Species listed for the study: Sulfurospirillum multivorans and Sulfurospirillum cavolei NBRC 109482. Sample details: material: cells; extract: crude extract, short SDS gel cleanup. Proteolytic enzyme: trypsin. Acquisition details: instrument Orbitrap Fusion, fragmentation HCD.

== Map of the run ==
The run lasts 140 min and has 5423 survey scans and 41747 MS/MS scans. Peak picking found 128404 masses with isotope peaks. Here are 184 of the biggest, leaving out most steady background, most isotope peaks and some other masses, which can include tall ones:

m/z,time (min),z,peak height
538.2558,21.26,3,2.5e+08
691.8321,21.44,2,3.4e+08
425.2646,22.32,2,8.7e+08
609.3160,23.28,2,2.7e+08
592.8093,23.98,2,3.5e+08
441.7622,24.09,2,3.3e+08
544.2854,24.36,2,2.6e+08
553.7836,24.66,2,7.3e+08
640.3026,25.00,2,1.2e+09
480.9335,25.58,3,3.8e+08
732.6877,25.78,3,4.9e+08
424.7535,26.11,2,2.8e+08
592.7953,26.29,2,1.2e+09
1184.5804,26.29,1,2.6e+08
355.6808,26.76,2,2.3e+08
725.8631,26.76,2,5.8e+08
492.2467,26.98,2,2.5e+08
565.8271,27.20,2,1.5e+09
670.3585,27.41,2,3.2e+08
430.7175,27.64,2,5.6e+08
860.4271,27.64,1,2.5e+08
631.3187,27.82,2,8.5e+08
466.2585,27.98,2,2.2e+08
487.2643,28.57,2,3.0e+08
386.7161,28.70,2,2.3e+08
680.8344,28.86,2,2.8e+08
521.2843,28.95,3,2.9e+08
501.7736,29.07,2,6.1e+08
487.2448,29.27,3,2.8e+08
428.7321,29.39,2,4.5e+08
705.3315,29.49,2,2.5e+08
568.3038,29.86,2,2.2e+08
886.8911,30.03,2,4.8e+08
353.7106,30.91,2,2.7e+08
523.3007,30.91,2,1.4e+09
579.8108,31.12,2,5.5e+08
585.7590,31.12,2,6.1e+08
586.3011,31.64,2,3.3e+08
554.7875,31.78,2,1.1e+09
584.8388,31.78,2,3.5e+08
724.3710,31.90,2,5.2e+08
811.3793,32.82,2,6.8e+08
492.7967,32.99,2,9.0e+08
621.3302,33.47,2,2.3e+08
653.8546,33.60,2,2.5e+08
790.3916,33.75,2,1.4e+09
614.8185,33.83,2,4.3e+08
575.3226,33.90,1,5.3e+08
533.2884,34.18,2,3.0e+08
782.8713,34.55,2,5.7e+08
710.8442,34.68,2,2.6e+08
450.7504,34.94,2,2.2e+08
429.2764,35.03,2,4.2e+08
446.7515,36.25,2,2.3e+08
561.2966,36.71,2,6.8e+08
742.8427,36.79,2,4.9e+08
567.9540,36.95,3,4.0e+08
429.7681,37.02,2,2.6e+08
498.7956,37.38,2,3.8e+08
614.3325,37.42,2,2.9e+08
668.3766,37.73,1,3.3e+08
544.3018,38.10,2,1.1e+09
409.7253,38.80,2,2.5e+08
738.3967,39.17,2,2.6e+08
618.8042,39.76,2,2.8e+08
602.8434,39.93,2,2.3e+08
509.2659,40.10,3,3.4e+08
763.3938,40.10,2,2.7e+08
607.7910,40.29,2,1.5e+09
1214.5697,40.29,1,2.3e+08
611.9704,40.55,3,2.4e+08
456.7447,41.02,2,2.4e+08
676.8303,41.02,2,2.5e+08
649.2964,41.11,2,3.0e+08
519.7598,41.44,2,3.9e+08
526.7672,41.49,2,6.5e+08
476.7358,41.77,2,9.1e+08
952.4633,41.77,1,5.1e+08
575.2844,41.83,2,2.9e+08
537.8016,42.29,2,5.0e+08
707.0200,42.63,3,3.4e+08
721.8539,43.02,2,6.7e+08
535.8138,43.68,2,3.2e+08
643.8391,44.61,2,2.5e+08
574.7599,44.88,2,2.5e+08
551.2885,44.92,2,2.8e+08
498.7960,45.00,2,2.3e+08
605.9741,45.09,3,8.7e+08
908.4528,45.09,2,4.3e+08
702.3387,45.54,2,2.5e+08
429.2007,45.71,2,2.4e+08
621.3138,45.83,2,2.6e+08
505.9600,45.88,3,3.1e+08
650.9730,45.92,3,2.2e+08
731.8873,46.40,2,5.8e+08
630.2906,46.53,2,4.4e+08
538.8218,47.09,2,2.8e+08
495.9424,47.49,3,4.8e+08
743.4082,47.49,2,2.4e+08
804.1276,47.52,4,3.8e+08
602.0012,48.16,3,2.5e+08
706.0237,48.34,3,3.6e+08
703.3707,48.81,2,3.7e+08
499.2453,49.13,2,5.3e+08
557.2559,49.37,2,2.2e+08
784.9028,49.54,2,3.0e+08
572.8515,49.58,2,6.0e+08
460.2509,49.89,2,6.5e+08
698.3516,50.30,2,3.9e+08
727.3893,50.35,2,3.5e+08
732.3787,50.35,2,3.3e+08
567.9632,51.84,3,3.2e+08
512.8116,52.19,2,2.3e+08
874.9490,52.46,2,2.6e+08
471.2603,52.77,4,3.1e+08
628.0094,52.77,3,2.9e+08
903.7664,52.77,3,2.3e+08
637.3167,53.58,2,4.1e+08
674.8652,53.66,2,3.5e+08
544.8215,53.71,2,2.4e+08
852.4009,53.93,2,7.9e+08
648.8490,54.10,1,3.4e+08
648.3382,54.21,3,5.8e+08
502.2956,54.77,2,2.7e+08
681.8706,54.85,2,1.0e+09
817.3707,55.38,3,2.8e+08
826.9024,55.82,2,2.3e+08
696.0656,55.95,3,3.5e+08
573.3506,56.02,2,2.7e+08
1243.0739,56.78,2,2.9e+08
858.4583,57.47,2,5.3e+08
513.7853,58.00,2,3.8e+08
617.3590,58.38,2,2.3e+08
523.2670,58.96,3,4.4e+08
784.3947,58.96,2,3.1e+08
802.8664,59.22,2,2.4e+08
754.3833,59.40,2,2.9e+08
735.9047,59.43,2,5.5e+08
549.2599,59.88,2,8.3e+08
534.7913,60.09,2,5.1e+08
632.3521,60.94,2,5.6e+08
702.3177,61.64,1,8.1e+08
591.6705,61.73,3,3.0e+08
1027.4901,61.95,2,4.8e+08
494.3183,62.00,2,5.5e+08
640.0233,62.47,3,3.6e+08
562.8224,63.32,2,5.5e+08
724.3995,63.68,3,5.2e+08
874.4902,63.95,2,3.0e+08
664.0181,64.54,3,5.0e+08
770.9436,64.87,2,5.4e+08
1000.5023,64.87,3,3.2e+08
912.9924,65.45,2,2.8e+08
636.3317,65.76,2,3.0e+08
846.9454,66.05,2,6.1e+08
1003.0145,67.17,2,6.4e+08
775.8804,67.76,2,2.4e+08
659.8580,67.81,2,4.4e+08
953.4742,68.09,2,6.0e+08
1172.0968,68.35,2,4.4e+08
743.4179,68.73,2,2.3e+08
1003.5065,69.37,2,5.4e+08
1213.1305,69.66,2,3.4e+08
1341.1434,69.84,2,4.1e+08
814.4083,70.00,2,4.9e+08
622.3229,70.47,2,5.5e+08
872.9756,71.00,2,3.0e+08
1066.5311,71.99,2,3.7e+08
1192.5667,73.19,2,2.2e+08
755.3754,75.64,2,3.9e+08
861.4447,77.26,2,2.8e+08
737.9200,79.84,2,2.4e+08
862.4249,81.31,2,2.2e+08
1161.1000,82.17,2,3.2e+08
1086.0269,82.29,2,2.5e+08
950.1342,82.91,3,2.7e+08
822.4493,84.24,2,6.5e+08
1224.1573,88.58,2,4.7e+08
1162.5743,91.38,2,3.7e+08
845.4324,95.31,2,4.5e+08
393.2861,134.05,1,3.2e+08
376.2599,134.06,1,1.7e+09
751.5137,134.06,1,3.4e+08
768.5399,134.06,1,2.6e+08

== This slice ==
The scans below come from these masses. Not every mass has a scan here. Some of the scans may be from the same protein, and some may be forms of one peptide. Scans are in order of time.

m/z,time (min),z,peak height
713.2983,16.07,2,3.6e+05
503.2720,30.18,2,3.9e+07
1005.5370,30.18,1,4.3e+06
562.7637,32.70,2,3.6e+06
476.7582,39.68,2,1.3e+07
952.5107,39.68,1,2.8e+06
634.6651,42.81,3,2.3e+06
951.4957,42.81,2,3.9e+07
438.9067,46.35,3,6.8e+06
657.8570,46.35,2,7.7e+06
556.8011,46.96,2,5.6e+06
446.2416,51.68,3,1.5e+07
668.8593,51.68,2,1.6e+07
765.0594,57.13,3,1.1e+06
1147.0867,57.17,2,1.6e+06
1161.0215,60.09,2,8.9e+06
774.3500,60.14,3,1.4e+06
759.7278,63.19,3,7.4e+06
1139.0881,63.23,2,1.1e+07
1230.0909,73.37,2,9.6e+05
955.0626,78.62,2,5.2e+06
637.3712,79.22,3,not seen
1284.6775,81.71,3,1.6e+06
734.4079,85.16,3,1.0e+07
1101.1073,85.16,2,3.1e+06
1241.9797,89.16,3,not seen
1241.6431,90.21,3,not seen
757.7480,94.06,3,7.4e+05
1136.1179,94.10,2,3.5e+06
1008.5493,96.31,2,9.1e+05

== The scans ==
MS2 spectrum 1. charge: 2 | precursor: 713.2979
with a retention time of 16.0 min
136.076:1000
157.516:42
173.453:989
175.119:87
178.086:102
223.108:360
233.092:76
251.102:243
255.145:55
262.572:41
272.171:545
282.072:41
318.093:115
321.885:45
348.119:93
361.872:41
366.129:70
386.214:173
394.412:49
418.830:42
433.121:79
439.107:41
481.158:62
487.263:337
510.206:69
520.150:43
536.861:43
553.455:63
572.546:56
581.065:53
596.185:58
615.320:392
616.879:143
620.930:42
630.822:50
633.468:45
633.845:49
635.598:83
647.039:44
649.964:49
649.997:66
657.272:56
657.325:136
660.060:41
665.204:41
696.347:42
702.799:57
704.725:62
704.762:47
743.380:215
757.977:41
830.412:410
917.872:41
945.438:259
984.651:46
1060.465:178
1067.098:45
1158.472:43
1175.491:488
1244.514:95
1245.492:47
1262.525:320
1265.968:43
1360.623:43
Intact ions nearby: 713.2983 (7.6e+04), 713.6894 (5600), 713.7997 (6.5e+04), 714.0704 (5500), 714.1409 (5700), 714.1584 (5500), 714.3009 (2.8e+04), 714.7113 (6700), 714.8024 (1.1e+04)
Ion assignments:
136.076,immonium Y
272.171,y2
1175.491,y10
830.412,y7
615.320,y5
223.108,a2
487.263,y4
1262.525,y11
945.438,y8
251.102,b2
743.380,y6
1060.465,y9
386.214,y3
318.093,SDD internal
1244.514,y11-18
348.119,b3-18
175.119,y1
433.121,SDDD internal
233.092,b2-18
366.129,b3
481.158,b4
596.185,b5
255.145,y2-17
1245.492,y11-17
1158.472,y10-17
665.204,b6-18
Interpretation: YSDDDSQQTNPR
Chance of being right: 99%
Close rivals: -

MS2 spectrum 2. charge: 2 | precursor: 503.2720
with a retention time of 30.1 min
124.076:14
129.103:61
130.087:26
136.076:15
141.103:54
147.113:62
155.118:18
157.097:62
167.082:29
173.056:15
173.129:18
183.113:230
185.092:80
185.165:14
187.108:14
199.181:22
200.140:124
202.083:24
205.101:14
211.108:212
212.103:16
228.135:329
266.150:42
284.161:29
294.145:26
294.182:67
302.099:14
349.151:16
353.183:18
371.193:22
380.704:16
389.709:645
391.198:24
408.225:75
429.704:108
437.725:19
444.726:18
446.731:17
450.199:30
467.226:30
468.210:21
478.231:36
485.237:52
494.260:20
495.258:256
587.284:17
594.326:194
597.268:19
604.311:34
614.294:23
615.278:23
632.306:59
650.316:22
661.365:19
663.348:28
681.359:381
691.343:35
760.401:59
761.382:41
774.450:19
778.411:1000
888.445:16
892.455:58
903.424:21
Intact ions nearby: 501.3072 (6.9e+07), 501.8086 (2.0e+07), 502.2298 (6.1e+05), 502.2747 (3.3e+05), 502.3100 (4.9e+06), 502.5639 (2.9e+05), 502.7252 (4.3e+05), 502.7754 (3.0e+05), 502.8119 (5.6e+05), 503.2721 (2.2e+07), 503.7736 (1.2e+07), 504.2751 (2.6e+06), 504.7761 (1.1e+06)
Ion assignments:
778.411,y7
389.709,y7^2
681.359,y6
228.135,b2
495.258,y4
211.108,b2-17
594.326,y5
200.140,a2
185.092,PS internal
408.225,y3
294.182,y2
147.113,y1
157.097,PS-28 internal
129.103,y1-18
760.401,y7-18
632.306,PSVSNF internal
892.455,y8
485.237,PSVSN internal
266.150,PSV-18 internal
761.382,y7-17
478.231,y4-17
284.161,PSV internal
167.082,PS-18 internal
663.348,y6-18
130.087,y1-17
391.198,y3-17
202.083,SN internal
371.193,PSVS internal
437.725,y8-18^2
446.731,y8^2
349.151,SNF internal
380.704,y7-18^2
212.103,NP internal
187.108,SV internal
Interpretation: INPSVSNFK
Chance of being right: 99%
Close rivals: -

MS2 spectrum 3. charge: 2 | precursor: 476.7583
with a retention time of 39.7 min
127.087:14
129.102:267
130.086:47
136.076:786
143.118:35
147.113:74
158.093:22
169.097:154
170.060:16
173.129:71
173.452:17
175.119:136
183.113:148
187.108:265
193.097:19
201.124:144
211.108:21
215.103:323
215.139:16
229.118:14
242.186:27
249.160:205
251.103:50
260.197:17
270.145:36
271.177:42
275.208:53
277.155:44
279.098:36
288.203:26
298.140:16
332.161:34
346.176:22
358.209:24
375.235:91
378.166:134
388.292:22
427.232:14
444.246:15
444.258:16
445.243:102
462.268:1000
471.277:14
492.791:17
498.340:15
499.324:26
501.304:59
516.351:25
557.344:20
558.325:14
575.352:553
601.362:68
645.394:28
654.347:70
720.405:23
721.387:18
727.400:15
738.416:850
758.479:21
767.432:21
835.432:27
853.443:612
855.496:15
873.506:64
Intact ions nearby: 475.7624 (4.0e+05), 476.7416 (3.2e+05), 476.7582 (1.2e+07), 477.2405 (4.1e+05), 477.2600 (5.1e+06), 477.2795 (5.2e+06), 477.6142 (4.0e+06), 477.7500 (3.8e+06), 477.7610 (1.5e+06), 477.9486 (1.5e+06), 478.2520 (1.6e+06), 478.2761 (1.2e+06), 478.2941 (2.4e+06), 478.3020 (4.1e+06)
Ion assignments:
462.268,y4
738.416,y6
136.076,immonium Y
853.443,y7
575.352,y5
215.103,b2
187.108,a2
249.160,YI-28 internal
183.113,IS-18 internal
201.124,IS internal
175.119,y1
378.166,b3
445.243,y4-17
375.235,y3
173.129,IS-28 internal
251.103,DY-28 internal
277.155,YI internal
271.177,y2-17
279.098,DY internal
835.432,y7-18
288.203,y2
358.209,y3-17
720.405,y6-18
158.093,y1-17
557.344,y5-18
721.387,y6-17
444.258,y4-18
558.325,y5-17
Interpretation: VDYISSIR
Chance of being right: 99%
Close rivals: -

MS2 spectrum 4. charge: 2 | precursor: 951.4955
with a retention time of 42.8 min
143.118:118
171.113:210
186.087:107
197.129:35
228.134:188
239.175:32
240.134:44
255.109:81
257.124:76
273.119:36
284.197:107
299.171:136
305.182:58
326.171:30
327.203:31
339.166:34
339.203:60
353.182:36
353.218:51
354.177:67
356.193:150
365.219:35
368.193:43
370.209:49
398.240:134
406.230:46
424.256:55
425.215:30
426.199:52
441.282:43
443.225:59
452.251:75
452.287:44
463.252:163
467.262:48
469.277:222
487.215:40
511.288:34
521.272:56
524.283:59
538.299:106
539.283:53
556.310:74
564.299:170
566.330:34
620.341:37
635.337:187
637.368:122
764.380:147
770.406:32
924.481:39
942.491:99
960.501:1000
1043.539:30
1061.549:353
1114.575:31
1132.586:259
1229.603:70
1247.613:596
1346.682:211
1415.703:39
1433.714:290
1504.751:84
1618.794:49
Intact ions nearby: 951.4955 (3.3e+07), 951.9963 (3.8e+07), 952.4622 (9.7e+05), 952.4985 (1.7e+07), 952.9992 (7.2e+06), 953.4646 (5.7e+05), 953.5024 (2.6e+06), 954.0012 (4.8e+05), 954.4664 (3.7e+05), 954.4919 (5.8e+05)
Ion assignments:
960.501,y10
1247.613,y13
1061.549,y11
1433.714,y15
1132.586,y12
469.277,b5
1346.682,y14
171.113,b2
228.134,IN internal
635.337,y7
564.299,y6
463.252,y5
764.380,y8
299.171,INA internal
398.240,b4
637.368,b7-18
143.118,a2
186.087,NA internal
284.197,b3
538.299,b6-18
942.491,b10
1504.751,y16
255.109,NAS-18 internal
452.251,b5-17
556.310,b6
1229.603,y13-18
305.182,y3
539.283,b6-17
1618.794,y17
406.230,y4
441.282,a5
1415.703,y15-18
924.481,b10-18
273.119,NAS internal
197.129,PV internal
770.406,b8
327.203,VIN internal
1114.575,y12-18
326.171,PVE internal
1043.539,y11-18
Interpretation: AVINASVDATPVEATGTGTK
Chance of being right: 99%
Close rivals: -

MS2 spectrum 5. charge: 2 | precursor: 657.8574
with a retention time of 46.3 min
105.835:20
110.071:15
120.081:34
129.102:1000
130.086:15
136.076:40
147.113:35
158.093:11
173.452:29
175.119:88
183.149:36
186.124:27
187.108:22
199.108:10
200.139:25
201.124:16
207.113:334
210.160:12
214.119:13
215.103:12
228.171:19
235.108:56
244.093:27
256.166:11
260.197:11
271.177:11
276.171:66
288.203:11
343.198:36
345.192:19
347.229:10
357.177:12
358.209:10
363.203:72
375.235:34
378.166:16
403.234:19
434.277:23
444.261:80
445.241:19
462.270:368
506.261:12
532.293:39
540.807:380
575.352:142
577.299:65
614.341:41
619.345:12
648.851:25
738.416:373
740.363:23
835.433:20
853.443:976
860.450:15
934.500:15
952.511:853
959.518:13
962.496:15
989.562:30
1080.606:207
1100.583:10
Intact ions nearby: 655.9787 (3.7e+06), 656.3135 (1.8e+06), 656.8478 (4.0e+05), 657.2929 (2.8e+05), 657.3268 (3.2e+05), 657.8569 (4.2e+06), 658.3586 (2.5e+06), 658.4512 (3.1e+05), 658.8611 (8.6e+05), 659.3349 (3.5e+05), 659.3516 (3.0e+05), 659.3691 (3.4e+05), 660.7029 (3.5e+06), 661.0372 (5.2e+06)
Compared with scan 3, the neutral mass is about 362.20 Da heavier. Shared peaks include scan 3's y1, y2, y3, y5 and y6. Shifted by that mass: scan 3's b2 to 577.299 (b5 here), b3 to 740.363 (b6 here).
Ion assignments:
853.443,b7
952.511,y8
540.807,y9^2
738.416,y6
462.270,b4
207.113,a2
1080.606,y9
575.352,y5
175.119,y1
444.261,b4-18
363.203,b3
276.171,FK internal
577.299,b5
235.108,b2
614.341,y10^2
136.076,immonium Y
532.293,y9-17^2
343.198,KVD internal
120.081,immonium F
375.235,y3
648.851,p-18^2
740.363,b6
434.277,a4
187.108,VD-28 internal
835.433,b7-18
345.192,b3-18
445.241,b4-17
228.171,KV internal
201.124,IS internal
378.166,VDY internal
934.500,y8-18
506.261,KVDY internal
215.103,VD internal
271.177,y2-17
288.203,y2
158.093,y1-17
358.209,y3-17
Interpretation: SFKVDYISSIR
Chance of being right: 99%
Close rivals: -

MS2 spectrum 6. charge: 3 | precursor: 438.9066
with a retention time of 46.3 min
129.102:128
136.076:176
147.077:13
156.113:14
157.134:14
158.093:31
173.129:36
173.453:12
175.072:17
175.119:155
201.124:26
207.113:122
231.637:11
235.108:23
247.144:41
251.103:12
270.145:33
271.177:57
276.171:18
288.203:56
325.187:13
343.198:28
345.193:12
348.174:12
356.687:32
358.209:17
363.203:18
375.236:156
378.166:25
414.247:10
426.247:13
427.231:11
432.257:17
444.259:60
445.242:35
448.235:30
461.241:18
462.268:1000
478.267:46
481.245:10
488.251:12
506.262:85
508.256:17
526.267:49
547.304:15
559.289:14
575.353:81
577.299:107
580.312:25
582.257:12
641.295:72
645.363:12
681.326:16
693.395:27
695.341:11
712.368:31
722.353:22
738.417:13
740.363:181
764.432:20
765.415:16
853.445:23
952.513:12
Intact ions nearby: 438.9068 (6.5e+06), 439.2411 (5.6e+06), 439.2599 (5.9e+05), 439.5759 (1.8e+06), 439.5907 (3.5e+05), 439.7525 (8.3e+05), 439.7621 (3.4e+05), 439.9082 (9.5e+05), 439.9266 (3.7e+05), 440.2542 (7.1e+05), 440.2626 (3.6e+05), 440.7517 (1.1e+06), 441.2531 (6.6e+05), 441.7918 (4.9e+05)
The same neutral mass as scan 5, in a different charge state and at about the same time. Recurring here: that scan's b6, b7, y1, y2, y3, y5, y6 and y8.
Ion assignments:
462.268,b4
740.363,b6
136.076,immonium Y
375.236,y3
175.119,y1
207.113,a2
577.299,b5
506.262,KVDY internal
575.353,y5
444.259,b4-18
271.177,y2-17
288.203,y2
173.129,IS-28 internal
445.242,b4-17
712.368,a6
158.093,y1-17
343.198,KVD internal
201.124,IS internal
378.166,VDY internal
853.445,b7
235.108,b2
722.353,b6-18
276.171,FK internal
363.203,b3
175.072,SS internal
358.209,y3-17
559.289,b5-18
738.417,y6
147.077,SS-28 internal
345.193,b3-18
952.513,y8
427.231,b7^2
231.637,b4^2
Interpretation: SFKVDYISSIR
Chance of being right: 99%
Close rivals: -

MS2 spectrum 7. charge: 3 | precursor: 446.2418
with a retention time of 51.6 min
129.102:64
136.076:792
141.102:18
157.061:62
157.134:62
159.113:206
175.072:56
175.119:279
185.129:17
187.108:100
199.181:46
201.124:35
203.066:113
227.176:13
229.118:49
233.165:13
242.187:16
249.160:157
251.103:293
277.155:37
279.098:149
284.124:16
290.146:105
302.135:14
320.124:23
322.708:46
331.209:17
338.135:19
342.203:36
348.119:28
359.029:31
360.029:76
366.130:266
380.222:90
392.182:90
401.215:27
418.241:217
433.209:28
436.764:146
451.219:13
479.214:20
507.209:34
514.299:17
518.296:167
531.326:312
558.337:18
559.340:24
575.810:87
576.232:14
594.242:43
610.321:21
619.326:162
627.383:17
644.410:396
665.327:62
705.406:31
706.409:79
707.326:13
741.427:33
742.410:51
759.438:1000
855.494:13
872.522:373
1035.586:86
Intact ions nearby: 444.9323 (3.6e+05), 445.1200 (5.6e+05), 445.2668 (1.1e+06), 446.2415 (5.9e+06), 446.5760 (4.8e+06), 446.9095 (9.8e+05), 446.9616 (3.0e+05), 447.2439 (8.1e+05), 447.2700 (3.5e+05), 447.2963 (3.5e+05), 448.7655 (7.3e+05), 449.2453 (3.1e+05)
Ion assignments:
759.438,y6
136.076,immonium Y
644.410,y5
872.522,y7
531.326,y4
251.103,DY-28 internal
175.119,y1
366.130,SDY internal
418.241,y3
159.113,a2
518.296,y8^2
619.326,y10^2
249.160,YI-28 internal
279.098,DY internal
436.764,y7^2
203.066,SD internal
290.146,y2
187.108,b2
380.222,y6^2
392.182,DYI internal
575.810,y9^2
1035.586,y8
175.072,SD-28 internal
742.410,y6-17
229.118,ID internal
322.708,y5^2
199.181,LL-28 internal
277.155,YI internal
342.203,IDL internal
201.124,ID-28 internal
507.209,DYID internal
741.427,y6-18
348.119,SDY-18 internal
401.215,y3-17
610.321,y10-18^2
479.214,SDYI internal
514.299,y4-17
627.383,y5-17
284.124,b3-18
242.187,LK internal
302.135,b3
855.494,y7-17
227.176,LL internal
Interpretation: VSDYIDLLKDR
Chance of being right: 99%
Close rivals: -

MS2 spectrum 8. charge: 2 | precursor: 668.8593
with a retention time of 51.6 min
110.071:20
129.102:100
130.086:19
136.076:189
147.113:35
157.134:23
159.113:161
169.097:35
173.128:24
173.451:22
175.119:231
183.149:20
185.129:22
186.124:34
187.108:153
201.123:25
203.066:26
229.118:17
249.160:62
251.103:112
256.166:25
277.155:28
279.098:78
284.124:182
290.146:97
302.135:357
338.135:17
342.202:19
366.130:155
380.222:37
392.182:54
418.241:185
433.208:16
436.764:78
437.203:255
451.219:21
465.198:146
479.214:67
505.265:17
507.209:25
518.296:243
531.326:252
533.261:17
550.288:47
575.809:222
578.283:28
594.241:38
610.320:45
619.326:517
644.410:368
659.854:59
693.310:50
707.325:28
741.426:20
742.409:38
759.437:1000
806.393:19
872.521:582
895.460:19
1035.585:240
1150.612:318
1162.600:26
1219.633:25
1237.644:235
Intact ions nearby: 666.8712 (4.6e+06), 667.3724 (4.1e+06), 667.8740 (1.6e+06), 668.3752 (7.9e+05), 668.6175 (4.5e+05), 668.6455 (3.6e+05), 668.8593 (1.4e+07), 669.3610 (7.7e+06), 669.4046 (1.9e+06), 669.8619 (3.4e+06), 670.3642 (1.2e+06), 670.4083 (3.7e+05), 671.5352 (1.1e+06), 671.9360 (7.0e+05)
Same neutral mass as scan 7, in a different charge state and at about the same time. Recurring here: that scan's y6, y6^2, y7, y7^2, y8, y8^2, y9^2 and y10^2.
Ion assignments:
759.437,y6
872.521,y7
619.326,y10^2
644.410,y5
302.135,b3
1150.612,y9
437.203,a4
531.326,y4
518.296,y8^2
1035.585,y8
1237.644,y10
175.119,y1
575.809,y9^2
136.076,immonium Y
418.241,y3
284.124,b3-18
159.113,a2
366.130,SDY internal
187.108,b2
465.198,b4
251.103,DY-28 internal
290.146,y2
436.764,y7^2
279.098,DY internal
479.214,SDYI internal
249.160,YI-28 internal
659.854,p-18^2
392.182,DYI internal
693.310,b6
550.288,a5
610.320,y10-18^2
742.409,y6-17
380.222,y6^2
169.097,b2-18
578.283,b5
277.155,YI internal
203.066,SD internal
1162.600,b10
201.123,ID-28 internal
507.209,DYID internal
1219.633,y10-18
741.426,y6-18
806.393,b7
342.202,IDL internal
505.265,YIDL internal
229.118,ID internal
Interpretation: VSDYIDLLKDR
Chance of being right: 99%
Close rivals: -

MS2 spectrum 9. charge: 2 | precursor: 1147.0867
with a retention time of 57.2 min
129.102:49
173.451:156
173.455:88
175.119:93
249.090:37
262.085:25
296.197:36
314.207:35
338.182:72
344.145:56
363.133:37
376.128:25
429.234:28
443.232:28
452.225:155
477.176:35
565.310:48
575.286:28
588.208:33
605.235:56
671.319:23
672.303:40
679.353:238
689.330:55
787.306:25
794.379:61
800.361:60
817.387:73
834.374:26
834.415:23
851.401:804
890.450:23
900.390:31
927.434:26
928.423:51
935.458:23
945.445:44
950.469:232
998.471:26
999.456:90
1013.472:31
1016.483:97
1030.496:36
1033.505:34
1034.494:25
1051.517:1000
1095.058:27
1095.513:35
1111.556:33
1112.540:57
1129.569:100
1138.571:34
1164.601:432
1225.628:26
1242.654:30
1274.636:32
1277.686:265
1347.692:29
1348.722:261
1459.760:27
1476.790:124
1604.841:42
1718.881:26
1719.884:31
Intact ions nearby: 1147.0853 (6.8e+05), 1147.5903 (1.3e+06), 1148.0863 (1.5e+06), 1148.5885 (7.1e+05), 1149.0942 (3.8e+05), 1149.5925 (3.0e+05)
Ion assignments:
1051.517,y9
851.401,y7
1164.601,y10
1277.686,y11
1348.722,y12
679.353,y5
950.469,y8
452.225,y3
1476.790,y13
1129.569,b10
1016.483,b9
175.119,y1
999.456,b9-17
817.387,b7
338.182,y2
794.379,y6
800.361,b7-17
1112.540,b10-17
689.330,b6
928.423,b8-17
565.310,y4
945.445,b8
1604.841,y14
672.303,b6-17
249.090,TM(+15.99) internal
363.133,TM(+15.99)N internal
296.197,b3-18
477.176,TM(+15.99)NN internal
314.207,b3
1138.571,p-17^2
1033.505,y9-18
1111.556,b10-18
1719.884,y15+i
1242.654,b11
443.232,b4-18
575.286,b5
1459.760,y13-17
834.374,y7-17
998.471,b9-18
1718.881,y15
927.434,b8-18
1225.628,b11-17
1034.494,y9-17
376.128,M(+15.99)NN internal
262.085,M(+15.99)N internal
671.319,b6-18
Interpretation: VLTM(+15.99)NNQQALITVGDNINYR
Chance of being right: 99%
Close rivals: -

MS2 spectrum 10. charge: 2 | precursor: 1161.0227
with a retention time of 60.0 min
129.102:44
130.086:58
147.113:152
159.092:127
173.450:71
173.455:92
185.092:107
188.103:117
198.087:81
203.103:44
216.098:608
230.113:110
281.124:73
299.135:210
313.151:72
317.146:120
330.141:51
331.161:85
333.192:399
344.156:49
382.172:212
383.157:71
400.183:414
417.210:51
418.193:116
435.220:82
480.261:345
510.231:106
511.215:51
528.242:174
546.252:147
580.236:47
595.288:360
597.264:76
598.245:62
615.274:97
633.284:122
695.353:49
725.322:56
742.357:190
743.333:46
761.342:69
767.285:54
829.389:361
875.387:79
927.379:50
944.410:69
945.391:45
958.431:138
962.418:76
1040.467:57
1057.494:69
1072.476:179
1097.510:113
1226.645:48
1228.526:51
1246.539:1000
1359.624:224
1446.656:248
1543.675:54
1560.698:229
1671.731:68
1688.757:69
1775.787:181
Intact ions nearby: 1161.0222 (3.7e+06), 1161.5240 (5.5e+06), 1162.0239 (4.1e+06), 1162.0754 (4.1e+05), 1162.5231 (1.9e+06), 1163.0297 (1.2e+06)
Ion assignments:
1246.539,y10
216.098,b2
400.183,b4-18
333.192,y2
829.389,y6
595.288,y4
480.261,y3
1446.656,y12
1560.698,y13
1359.624,y11
299.135,b3-18
742.357,y5
1775.787,y15
1072.476,y8
528.242,b5-18
147.113,y1
546.252,b5
958.431,y7
159.092,immonium W
633.284,b6
317.146,b3
188.103,a2
418.193,b4
230.113,TQ internal
185.092,TT-18 internal
615.274,b6-18
331.161,TTQ internal
198.087,b2-18
875.387,b8
962.418,b9
313.151,TTQ-18 internal
761.342,b7
1057.494,b10-18
944.410,b9-18
1688.757,y14
1671.731,y14-17
130.086,y1-17
1543.675,y13-17
330.141,SQN internal
1228.526,y10-18
344.156,QSQ internal
743.333,b7-18
945.391,b9-17
203.103,TT internal
129.102,y1-18
Interpretation: NTTTQSQNSISSNESFDFWK
Chance of being right: 99%
Close rivals: -

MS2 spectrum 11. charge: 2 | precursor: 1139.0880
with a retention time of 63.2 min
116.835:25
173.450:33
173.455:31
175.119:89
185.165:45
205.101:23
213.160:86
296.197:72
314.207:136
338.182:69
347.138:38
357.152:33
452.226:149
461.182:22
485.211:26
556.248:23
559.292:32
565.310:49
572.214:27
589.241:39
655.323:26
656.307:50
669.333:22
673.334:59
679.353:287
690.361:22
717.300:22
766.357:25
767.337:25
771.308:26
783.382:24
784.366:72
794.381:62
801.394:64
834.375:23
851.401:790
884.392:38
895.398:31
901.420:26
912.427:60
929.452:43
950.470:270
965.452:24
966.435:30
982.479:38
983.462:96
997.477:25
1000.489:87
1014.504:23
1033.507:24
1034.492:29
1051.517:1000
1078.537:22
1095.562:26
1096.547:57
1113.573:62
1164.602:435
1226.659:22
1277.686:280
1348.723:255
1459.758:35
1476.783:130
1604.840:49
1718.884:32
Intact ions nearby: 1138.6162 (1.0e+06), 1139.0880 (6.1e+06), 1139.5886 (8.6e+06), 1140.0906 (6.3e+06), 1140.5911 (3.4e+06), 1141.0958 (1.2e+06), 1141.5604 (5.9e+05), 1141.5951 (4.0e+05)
Against scan 9, the neutral mass is about 16.00 Da lighter. Recurring here: scan 9's y8, y9, y10, y11, y12, y13, y14 and y15. Shifted by that mass: scan 9's b5 to 559.292, b6 to 673.334, b7 to 801.394, b8 to 929.452, b9 to 1000.489.
Ion assignments:
1051.517,y9
851.401,y7
1164.602,y10
679.353,y5
1277.686,y11
950.470,y8
1348.723,y12
452.226,y3
314.207,b3
1476.783,y13
983.462,b9-17
175.119,y1
1000.489,b9
213.160,b2
784.366,b7-17
296.197,b3-18
338.182,y2
801.394,b7
1113.573,b10
794.381,y6
912.427,b8-17
673.334,b6
1096.547,b10-17
656.307,b6-17
1604.840,y14
565.310,y4
185.165,a2
929.452,b8
982.479,y17^2
347.138,TMN internal
1459.758,y13-17
357.152,NNQ internal
1718.884,y15
559.292,b5
1034.492,y9-17
655.323,b6-18
485.211,NNQQ internal
1095.562,b10-18
783.382,b7-18
1033.507,y9-18
834.375,y7-17
1226.659,b11
461.182,TMNN internal
Interpretation: VLTMNNQQALITVGDNINYR
Chance of being right: 99%
Close rivals: -

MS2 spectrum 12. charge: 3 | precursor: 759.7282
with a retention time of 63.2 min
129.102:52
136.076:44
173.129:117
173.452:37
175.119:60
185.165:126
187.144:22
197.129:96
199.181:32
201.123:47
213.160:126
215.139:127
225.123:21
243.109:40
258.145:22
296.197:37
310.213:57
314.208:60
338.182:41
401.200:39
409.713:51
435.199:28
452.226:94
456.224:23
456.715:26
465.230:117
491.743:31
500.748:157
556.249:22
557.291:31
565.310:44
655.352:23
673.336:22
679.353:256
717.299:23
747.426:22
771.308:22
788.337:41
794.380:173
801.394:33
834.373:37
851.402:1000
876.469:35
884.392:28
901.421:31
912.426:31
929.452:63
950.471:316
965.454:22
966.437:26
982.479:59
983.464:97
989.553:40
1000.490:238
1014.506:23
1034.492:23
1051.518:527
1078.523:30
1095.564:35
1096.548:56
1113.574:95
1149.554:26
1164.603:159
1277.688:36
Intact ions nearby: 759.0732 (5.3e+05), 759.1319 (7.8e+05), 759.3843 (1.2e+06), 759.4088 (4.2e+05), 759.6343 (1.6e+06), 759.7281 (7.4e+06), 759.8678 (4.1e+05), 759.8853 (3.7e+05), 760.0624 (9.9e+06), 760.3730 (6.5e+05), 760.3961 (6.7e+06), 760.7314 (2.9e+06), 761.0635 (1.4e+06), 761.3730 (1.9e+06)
Same neutral mass as scan 11, in a different charge state and at about the same time. Recurring here: scan 11's y5, y6, y7, y8, y9, y10, y11 and y17^2.
Ion assignments:
851.402,y7
1051.518,y9
950.471,y8
679.353,y5
1000.490,b9
794.380,y6
1164.603,y10
215.139,LT internal
185.165,a2
213.160,b2
173.129,TV-28 internal
983.464,b9-17
197.129,LT-18 internal
1113.574,b10
452.226,y3
929.452,b8
175.119,y1
314.208,b3
982.479,y17^2
1096.548,b10-17
201.123,TV internal
565.310,y4
136.076,immonium Y
338.182,y2
243.109,NQ internal
296.197,b3-18
834.373,y7-17
1277.688,y11
1095.564,b10-18
801.394,b7
912.426,b8-17
435.199,y3-17
1034.492,y9-17
673.336,b6
258.145,TVG internal
187.144,LT-28 internal
Interpretation: VLTMNNQQALITVGDNINYR
Chance of being right: 99%
Close rivals: -

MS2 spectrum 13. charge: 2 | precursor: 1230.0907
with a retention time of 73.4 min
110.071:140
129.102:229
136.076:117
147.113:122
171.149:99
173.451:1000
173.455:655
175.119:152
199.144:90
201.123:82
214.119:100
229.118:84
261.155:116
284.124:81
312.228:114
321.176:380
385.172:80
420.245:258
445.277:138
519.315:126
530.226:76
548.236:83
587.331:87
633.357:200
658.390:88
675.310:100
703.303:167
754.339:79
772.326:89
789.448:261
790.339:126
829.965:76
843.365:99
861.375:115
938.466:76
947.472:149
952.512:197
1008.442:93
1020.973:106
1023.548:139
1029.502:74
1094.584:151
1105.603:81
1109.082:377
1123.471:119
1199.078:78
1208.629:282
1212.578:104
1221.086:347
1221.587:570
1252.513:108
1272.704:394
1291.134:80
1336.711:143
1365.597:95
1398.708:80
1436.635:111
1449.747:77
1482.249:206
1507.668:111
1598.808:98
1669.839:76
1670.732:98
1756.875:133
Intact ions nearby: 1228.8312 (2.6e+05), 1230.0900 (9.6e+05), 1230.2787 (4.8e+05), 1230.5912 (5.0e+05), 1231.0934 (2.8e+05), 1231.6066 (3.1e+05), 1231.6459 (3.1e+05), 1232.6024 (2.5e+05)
Ion assignments:
1221.587,p-17^2
321.176,y3
1221.086,p-18^2
789.448,y8
420.245,y4
129.102,y1-18
633.357,y6
952.512,y9
703.303,b6
1094.584,y11
947.472,y18^2
1336.711,y13
110.071,immonium H
1023.548,y10
1756.875,y17
790.339,b7
519.315,y5
147.113,y1
1123.471,b10
136.076,immonium Y
861.375,b8
1436.635,b13
1507.668,b14
1252.513,b11
675.310,a6
214.119,VN internal
171.149,VV-28 internal
843.365,b8-18
1598.808,y15
1670.732,b15
1365.597,b12
1008.442,b9
199.144,VV internal
772.326,b7-18
548.236,b5-18
284.124,b3-18
385.172,b4-18
754.339,b14^2
938.466,y18-18^2
1669.839,y16
Interpretation: EATTYHSAFDELAAYGVNVVSSK
Chance of being right: 99%
Close rivals: -

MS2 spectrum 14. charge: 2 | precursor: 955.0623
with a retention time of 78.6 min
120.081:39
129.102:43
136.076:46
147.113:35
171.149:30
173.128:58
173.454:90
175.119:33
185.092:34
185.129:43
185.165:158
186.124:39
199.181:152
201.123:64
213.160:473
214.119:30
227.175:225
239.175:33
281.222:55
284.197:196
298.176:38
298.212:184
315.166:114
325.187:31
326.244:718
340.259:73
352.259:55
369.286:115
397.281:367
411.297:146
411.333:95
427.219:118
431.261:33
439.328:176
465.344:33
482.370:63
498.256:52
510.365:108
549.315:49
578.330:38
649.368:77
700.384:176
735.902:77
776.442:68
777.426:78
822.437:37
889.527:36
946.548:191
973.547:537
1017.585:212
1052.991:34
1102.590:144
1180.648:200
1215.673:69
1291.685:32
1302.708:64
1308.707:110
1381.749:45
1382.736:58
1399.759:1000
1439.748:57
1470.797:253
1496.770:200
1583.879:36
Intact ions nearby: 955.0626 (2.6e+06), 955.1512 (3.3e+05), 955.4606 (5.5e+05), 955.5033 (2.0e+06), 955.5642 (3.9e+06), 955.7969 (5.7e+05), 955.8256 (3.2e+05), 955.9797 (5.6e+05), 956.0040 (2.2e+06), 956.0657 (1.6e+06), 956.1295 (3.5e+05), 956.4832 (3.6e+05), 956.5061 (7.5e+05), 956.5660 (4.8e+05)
Ion assignments:
1399.759,y13
326.244,b3
973.547,y9
213.160,b2
1470.797,y14
227.175,IL internal
946.548,p-17^2
298.212,LIA internal
439.328,b4
700.384,y13^2
185.165,a2
199.181,IL-28 internal
411.297,ILIA internal
1102.590,y10
427.219,PSLE internal
510.365,b5
411.333,a4
777.426,y7
649.368,y6
735.902,y14^2
340.259,ILI internal
1215.673,y11
201.123,SL internal
1302.708,y12
482.370,a5
173.128,SL-28 internal
1382.736,y13-17
1381.749,y13-18
129.102,y1-18
185.129,IA internal
120.081,immonium F
578.330,y5
298.176,PSL internal
1583.879,y15
147.113,y1
185.092,PS internal
431.261,y4
325.187,PVQ internal
Interpretation: VILIAPSLEPVQAFNGLK
Chance of being right: 99%
Close rivals: -

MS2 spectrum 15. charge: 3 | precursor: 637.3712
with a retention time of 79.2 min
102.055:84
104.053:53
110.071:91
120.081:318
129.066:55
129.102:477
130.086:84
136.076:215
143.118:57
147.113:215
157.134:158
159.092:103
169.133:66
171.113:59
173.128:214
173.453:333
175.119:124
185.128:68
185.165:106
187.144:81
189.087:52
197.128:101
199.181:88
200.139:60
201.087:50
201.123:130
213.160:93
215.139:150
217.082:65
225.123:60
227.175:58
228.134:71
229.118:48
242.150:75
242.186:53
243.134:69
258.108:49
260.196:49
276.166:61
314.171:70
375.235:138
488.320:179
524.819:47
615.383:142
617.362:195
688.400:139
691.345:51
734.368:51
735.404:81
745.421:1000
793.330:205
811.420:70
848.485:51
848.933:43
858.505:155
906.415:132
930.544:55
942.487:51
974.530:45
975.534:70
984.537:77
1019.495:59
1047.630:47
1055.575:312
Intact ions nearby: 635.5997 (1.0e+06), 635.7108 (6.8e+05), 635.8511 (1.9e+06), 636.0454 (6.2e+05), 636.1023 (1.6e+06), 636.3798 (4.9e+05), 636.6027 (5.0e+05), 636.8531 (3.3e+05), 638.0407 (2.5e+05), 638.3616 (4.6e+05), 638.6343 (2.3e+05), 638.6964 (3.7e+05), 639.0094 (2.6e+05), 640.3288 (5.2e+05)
Ion assignments:
129.102,y1-18
120.081,immonium F
147.113,y1
185.165,a2
213.160,b2
130.086,y1-17
102.055,immonium E
242.186,y2-18
260.196,y2
974.530,y9
Interpretation: VILIAPSLEPVQAFN(+0.98)GLK
Chance of being right: 50%
Close rivals: HGKYQGQTGITLPRILK - 10%; other - 40%

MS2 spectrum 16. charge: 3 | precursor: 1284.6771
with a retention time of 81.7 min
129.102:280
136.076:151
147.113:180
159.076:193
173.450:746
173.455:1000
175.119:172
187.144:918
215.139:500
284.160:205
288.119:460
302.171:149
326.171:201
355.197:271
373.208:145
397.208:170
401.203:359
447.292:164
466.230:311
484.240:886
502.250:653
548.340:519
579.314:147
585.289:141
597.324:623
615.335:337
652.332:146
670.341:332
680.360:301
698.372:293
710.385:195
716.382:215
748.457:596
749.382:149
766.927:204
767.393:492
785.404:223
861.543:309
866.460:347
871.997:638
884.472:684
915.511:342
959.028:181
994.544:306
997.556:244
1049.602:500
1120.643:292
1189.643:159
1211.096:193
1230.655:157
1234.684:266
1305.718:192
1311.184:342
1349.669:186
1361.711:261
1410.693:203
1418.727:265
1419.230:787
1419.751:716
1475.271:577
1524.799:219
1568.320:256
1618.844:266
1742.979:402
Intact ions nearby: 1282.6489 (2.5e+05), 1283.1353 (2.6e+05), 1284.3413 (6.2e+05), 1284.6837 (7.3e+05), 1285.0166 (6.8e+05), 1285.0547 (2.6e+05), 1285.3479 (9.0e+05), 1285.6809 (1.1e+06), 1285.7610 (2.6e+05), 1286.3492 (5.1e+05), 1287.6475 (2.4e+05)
Ion assignments:
187.144,a2
484.240,b5-18
1419.230,y28^2+i
1419.751,y14
884.472,b9-18
502.250,b5
871.997,y17^2
597.324,b6-18
748.457,y7
1475.271,y29^2
548.340,y5
215.139,b2
1049.602,y10
288.119,SAE internal
1742.979,y17
401.203,ISAE internal
915.511,y18^2
1311.184,y26^2
615.335,b6
861.543,y8
994.544,y20^2
698.372,b7-18
1120.643,y11
129.102,y1-18
355.197,b4-18
1618.844,y32^2
1234.684,y12
1418.727,y28^2
1361.711,y27^2
1568.320,y31^2
997.556,b10-18
785.404,b8-18
1524.799,y30^2
716.382,b7
284.160,b3-18
766.927,y15^2
710.385,y14^2
159.076,SA internal
1305.718,y13
959.028,y19^2
147.113,y1
447.292,y4
1189.643,y23^2
1230.655,b12
136.076,immonium Y
302.171,b3
373.208,b4
Interpretation: TISAELTSVLNTGGENYIASSPIINANAGMITVTATKK isolated at M+1
Chance of being right: 99%
Close rivals: -

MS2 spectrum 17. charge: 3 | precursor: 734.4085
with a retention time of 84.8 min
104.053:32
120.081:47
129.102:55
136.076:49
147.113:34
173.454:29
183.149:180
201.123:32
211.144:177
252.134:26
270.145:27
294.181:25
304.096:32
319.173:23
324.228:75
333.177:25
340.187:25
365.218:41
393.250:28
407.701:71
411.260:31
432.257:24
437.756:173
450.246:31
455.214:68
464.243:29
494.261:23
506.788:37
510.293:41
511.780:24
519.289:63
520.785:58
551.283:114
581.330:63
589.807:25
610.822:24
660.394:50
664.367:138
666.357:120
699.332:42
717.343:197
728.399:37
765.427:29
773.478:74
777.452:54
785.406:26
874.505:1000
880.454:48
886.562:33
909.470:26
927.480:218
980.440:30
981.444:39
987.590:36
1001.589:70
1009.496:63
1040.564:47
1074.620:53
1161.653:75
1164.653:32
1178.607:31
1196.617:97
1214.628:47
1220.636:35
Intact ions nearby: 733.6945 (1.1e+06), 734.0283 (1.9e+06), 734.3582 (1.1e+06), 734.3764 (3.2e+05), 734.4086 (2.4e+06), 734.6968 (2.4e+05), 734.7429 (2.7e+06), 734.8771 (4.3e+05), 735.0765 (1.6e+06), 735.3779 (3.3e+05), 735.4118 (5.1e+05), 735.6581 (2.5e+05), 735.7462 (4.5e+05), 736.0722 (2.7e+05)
Ion assignments:
874.505,y8
927.480,b9
717.343,b7
183.149,PL-28 internal
211.144,PL internal
437.756,y8^2
664.367,y6
551.283,y5
1196.617,b12-18
1161.653,y11
324.228,PLL internal
407.701,b8^2
581.330,y11^2
520.785,b10^2
129.102,y1-18
777.452,y7
1074.620,y10
1040.564,b10
120.081,immonium F
1214.628,b12
699.332,b7-18
510.293,PLLGE internal
365.218,y3
728.399,p-18^3
987.590,y9
147.113,y1
201.123,LS internal
411.260,PLLS internal
464.243,b9^2
909.470,b9-18
294.181,y2
511.780,b10-18^2
494.261,y4
Interpretation: GKEESSVPLLSSIPLLGEAFK
Chance of being right: 99%
Close rivals: -

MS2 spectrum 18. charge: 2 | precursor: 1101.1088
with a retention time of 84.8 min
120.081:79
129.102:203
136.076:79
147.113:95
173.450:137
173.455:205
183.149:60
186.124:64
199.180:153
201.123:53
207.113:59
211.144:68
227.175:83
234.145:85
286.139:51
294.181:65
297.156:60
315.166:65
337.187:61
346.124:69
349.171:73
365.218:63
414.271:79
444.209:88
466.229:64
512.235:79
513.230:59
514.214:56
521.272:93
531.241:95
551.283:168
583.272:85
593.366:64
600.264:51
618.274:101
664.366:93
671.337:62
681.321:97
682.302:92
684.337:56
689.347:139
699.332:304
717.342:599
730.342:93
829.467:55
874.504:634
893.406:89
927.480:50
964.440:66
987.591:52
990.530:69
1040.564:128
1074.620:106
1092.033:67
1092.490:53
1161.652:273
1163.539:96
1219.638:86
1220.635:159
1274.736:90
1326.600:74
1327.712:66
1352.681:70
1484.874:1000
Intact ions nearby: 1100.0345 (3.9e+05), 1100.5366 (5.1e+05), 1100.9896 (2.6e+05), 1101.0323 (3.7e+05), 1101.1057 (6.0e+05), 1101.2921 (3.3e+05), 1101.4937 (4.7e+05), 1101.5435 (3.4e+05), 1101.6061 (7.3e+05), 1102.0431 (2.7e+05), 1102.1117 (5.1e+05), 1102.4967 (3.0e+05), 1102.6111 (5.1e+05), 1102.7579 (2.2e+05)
Same neutral mass as scan 17, in a different charge state and at about the same time. The peaks in common include that scan's y2, y3, y5, y6, y8, y9, y10 and y11.
Ion assignments:
1484.874,y14
874.504,y8
717.342,b7
699.332,b7-18
1161.652,y11
129.102,y1-18
551.283,y5
199.180,LL-28 internal
689.347,a7
1040.564,b10
1074.620,y10
618.274,b6
531.241,b5
147.113,y1
664.366,y6
1274.736,y12
444.209,b4
227.175,LL internal
120.081,immonium F
346.124,EES internal
211.144,PL internal
1327.712,b13
294.181,y2
315.166,b3
186.124,b2
365.218,y3
183.149,PL-28 internal
297.156,b3-18
513.230,b5-18
514.214,b5-17
201.123,LS internal
987.591,y9
600.264,b6-18
927.480,b9
Interpretation: GKEESSVPLLSSIPLLGEAFK
Chance of being right: 99%
Close rivals: -

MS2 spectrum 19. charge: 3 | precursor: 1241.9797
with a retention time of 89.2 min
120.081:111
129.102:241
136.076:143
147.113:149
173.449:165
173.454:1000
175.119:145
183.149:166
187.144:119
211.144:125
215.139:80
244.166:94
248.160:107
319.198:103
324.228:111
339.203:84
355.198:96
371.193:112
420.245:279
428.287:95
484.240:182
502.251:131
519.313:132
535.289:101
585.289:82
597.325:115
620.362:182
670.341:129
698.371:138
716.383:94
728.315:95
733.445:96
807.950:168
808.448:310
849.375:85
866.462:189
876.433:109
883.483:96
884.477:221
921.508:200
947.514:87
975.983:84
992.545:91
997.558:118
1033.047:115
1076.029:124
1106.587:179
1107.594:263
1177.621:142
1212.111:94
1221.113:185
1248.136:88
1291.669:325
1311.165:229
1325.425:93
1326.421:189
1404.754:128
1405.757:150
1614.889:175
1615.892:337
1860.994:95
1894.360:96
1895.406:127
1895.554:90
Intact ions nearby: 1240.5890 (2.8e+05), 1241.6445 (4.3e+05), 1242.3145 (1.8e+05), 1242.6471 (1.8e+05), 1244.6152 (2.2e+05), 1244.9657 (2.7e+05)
Ion assignments:
1615.892,y16+i
1291.669,y13
808.448,y16^2+i
420.245,y4
1107.594,y11+i
129.102,y1-18
884.477,b9-18
921.508,y9
620.362,y6
484.240,b5-18
1106.587,y11
1614.889,y16
807.950,y16^2
1405.757,y14+i
147.113,y1
136.076,immonium Y
1177.621,y12
698.371,b7-18
519.313,y5
502.251,b5
1404.754,y14
187.144,a2
997.558,b10-18
597.325,b6-18
324.228,PII internal
248.160,y2
319.198,y3
733.445,y7
355.198,b4-18
716.383,b7
992.545,y10
215.139,b2
Interpretation: TISAELTSVLNTGGENYIASSPIINANAGMITVTATK isolated at M+1
Chance of being right: 85%
Close rivals: other - 15%

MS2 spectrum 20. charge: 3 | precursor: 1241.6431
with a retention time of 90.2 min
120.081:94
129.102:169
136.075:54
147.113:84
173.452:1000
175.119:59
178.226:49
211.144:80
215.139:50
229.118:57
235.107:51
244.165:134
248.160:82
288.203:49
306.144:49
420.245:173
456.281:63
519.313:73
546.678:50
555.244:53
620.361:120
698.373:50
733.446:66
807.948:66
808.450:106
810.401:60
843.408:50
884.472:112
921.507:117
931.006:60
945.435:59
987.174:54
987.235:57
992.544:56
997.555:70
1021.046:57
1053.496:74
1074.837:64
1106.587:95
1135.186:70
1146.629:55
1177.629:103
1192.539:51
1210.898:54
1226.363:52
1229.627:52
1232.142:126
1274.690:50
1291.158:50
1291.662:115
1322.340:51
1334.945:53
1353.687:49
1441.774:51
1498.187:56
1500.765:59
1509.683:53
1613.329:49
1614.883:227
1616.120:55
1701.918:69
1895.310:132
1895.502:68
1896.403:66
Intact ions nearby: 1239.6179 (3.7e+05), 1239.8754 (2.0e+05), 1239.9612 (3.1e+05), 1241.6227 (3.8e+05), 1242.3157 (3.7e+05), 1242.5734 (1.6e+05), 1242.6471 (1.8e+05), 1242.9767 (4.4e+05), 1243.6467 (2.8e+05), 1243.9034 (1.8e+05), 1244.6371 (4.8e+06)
Ion assignments:
1614.883,y16
420.245,y4
129.102,y1-18
620.361,y6
921.507,y9
1291.662,y13
884.472,b9-18
808.450,y16^2+i
1177.629,y12
1106.587,y11
147.113,y1
248.160,y2
519.313,y5
997.555,b10-18
1701.918,y17
807.948,y16^2
733.446,y7
992.544,y10
136.075,immonium Y
698.373,b7-18
215.139,b2
Interpretation: TISAELTSVLNTGGENYIASSPIINANAGMITVTATK
Chance of being right: 90%
Close rivals: -

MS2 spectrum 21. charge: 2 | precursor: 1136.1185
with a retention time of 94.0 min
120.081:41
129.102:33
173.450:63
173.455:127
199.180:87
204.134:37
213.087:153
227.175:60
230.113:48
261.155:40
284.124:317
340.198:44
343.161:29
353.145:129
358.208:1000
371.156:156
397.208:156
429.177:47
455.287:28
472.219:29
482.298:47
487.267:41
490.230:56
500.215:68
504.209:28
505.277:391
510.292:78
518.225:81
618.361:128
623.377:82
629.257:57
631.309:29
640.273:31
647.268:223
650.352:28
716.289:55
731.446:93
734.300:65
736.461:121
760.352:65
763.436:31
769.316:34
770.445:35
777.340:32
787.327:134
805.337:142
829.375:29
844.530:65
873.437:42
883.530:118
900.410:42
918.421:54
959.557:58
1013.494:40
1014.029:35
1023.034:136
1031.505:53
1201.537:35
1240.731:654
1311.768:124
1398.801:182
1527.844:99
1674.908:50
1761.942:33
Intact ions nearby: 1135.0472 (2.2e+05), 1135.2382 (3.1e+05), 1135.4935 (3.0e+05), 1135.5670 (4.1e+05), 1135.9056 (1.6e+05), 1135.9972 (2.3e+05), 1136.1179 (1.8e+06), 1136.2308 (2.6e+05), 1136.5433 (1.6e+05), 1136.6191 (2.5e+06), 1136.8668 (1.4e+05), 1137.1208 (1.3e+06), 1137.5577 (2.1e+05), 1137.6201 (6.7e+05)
Ion assignments:
358.208,y4
1240.731,y12
505.277,y5
284.124,PDA internal
647.268,PDASFE internal
1398.801,y14
371.156,PDAS internal
397.208,LPDA internal
213.087,PD internal
1023.034,y20^2
618.361,y6
1311.768,y13
1527.844,y15
731.446,y7
199.180,a2
623.377,PALDIL internal
518.225,PDASF internal
510.292,b5
844.530,y8
227.175,b2
959.557,y9
1031.505,b10
1674.908,y16
482.298,a5
340.198,y4-18
873.437,b8
120.081,immonium F
1013.494,b10-18
261.155,y3
204.134,y2
1014.029,y20-18^2
129.102,y1-18
1761.942,y17
455.287,LDIL internal
Interpretation: ILPDASFESAPALDILLFPGGK
Chance of being right: 99%
Close rivals: -

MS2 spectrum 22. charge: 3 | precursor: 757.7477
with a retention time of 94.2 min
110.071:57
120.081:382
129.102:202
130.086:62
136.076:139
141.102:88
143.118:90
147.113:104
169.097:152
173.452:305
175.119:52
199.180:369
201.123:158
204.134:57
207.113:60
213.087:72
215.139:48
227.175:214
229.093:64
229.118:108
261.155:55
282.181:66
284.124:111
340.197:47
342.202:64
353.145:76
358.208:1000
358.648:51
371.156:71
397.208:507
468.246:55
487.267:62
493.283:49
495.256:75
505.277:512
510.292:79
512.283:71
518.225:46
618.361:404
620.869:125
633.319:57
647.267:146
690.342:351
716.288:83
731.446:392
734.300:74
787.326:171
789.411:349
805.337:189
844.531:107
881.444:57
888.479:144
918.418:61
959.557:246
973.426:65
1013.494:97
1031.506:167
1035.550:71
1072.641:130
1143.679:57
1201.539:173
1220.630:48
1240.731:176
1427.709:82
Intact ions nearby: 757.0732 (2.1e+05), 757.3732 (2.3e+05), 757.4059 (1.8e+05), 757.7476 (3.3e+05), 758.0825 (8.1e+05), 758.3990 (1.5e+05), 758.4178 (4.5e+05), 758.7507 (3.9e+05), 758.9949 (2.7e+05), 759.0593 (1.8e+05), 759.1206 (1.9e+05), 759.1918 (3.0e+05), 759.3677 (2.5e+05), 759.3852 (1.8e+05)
The same neutral mass as scan 21, in a different charge state and at about the same time. Shared peaks include scan 21's y3, y4, y5, y6, y7, y8, y9 and y12.
Ion assignments:
358.208,y4
505.277,y5
397.208,LPDA internal
618.361,y6
731.446,y7
120.081,immonium F
199.180,a2
959.557,y9
227.175,b2
129.102,y1-18
1240.731,y12
1031.506,b10
201.123,LD-28 internal
169.097,AP internal
647.267,PDASFE internal
1072.641,y10
620.869,y12^2
284.124,PDA internal
229.118,LD internal
844.531,y8
147.113,y1
1013.494,b10-18
141.102,AP-28 internal
1427.709,b14
510.292,b5
213.087,PD internal
371.156,PDAS internal
282.181,PAL internal
342.202,LDI internal
130.086,y1-17
204.134,y2
1143.679,y11
261.155,y3
340.197,y4-18
518.225,PDASF internal
Interpretation: ILPDASFESAPALDILLFPGGK
Chance of being right: 99%
Close rivals: -

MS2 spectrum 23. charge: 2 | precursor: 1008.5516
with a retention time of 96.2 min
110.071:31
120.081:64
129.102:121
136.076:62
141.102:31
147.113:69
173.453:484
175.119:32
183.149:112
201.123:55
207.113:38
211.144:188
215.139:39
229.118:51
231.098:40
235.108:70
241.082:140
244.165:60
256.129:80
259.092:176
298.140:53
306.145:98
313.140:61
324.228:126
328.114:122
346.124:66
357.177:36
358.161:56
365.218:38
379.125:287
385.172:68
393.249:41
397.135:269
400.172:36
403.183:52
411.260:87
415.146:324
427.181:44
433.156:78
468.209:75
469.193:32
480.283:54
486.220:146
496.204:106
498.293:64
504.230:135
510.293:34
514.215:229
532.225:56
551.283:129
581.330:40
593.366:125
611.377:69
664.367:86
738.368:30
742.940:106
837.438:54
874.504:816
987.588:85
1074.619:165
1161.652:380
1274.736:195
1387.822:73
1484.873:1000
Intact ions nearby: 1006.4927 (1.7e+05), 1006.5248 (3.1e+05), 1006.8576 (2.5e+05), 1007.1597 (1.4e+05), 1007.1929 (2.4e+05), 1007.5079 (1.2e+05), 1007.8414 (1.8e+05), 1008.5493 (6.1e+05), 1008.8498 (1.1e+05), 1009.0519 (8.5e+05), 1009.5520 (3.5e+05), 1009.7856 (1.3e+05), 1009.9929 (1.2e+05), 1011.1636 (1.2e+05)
Relative to scan 18, this peptide measures about 185.11 Da lighter. The peaks in common include scan 18's y5, y6, y8, y9, y10, y11, y12 and y14. Moved by the same mass: scan 18's b4 to 259.092 (b2 here), b5 to 346.124 (b3 here), b6 to 433.156 (b4 here), b7 to 532.225 (b5 here).
Ion assignments:
1484.873,y14
874.504,y8
1161.652,y11
415.146,b4-18
514.215,b5-18
1274.736,y12
211.144,PL internal
259.092,b2
1074.619,y10
241.082,b2-18
504.230,a5
551.283,y5
324.228,PLL internal
328.114,b3-18
129.102,y1-18
183.149,PL-28 internal
742.940,y14^2
411.260,PLLS internal
664.367,y6
987.588,y9
433.156,b4
1387.822,y13
611.377,PLLSSI internal
147.113,y1
346.124,b3
498.293,PLLSS internal
120.081,immonium F
532.225,b5
201.123,LS internal
837.438,b8-18
403.183,ESSV internal
581.330,y11^2
231.098,a2
365.218,y3
510.293,PLLGE internal
Interpretation: EESSVPLLSSIPLLGEAFK
Chance of being right: 99%
Close rivals: -

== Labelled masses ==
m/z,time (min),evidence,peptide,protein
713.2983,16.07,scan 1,YSDDDSQQTNPR,Type II secretion system protein D (A0AA86AN03)
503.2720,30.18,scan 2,INPSVSNFK,Type II secretion system protein D (A0AA86AN03)
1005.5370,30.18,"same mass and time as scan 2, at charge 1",INPSVSNFK,Type II secretion system protein D (A0AA86AN03)
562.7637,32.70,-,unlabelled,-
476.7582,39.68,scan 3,VDYISSIR,Type II secretion system protein D (A0AA86AN03)
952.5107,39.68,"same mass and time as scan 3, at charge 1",VDYISSIR,Type II secretion system protein D (A0AA86AN03)
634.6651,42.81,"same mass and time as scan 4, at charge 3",AVINASVDATPVEATGTGTK,Type II secretion system protein D (A0AA86AN03)
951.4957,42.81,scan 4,AVINASVDATPVEATGTGTK,Type II secretion system protein D (A0AA86AN03)
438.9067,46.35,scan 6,SFKVDYISSIR,Type II secretion system protein D (A0AA86AN03)
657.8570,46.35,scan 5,SFKVDYISSIR,Type II secretion system protein D (A0AA86AN03)
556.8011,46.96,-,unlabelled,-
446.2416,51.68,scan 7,VSDYIDLLKDR,Type II secretion system protein D (A0AA86AN03)
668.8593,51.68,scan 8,VSDYIDLLKDR,Type II secretion system protein D (A0AA86AN03)
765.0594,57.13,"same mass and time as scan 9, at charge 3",VLTM(+15.99)NNQQALITVGDNINYR,Type II secretion system protein D (A0AA86AN03)
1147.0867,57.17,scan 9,VLTM(+15.99)NNQQALITVGDNINYR,Type II secretion system protein D (A0AA86AN03)
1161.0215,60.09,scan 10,NTTTQSQNSISSNESFDFWK,Type II secretion system protein D (A0AA86AN03)
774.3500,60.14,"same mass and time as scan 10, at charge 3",NTTTQSQNSISSNESFDFWK,Type II secretion system protein D (A0AA86AN03)
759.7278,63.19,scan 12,VLTMNNQQALITVGDNINYR,Type II secretion system protein D (A0AA86AN03)
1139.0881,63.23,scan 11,VLTMNNQQALITVGDNINYR,Type II secretion system protein D (A0AA86AN03)
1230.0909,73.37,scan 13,EATTYHSAFDELAAYGVNVVSSK,inhA
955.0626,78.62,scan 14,VILIAPSLEPVQAFNGLK,inhA
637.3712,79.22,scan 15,VILIAPSLEPVQAFN(+0.98)GLK (only a guess),"inhA, if the peptide is right"
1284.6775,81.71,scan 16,TISAELTSVLNTGGENYIASSPIINANAGMITVTATKK isolated at M+1,Type II secretion system protein D (A0AA86AN03)
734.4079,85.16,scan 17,GKEESSVPLLSSIPLLGEAFK,Type II secretion system protein D (A0AA86AN03)
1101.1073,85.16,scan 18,GKEESSVPLLSSIPLLGEAFK,Type II secretion system protein D (A0AA86AN03)
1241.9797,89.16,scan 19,TISAELTSVLNTGGENYIASSPIINANAGMITVTATK isolated at M+1,Type II secretion system protein D (A0AA86AN03)
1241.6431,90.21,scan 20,TISAELTSVLNTGGENYIASSPIINANAGMITVTATK,Type II secretion system protein D (A0AA86AN03)
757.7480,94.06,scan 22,ILPDASFESAPALDILLFPGGK,inhA
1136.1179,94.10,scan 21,ILPDASFESAPALDILLFPGGK,inhA
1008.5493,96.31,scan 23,EESSVPLLSSIPLLGEAFK,Type II secretion system protein D (A0AA86AN03)

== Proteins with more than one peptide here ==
- Scans 1, 2, 3, 4, 5, 6, 7, 8, 9, 10, 11, 12, 16, 17, 18, 19, 20 and 23: 12 peptides of Type II secretion system protein D (SMUL_1492, A0AA86AN03). These scans cover residues 121-131, 135-212, 217-227, 331-350, 395-415 and 449-469 of its 510 residues.
- Scans 13, 14, 21 and 22: 3 peptides of Isonitrile hydratase (inhA, A0AA86DXK6). These scans cover residues 37-76 and 121-143 of its 192 residues. Scan 15 may belong here too.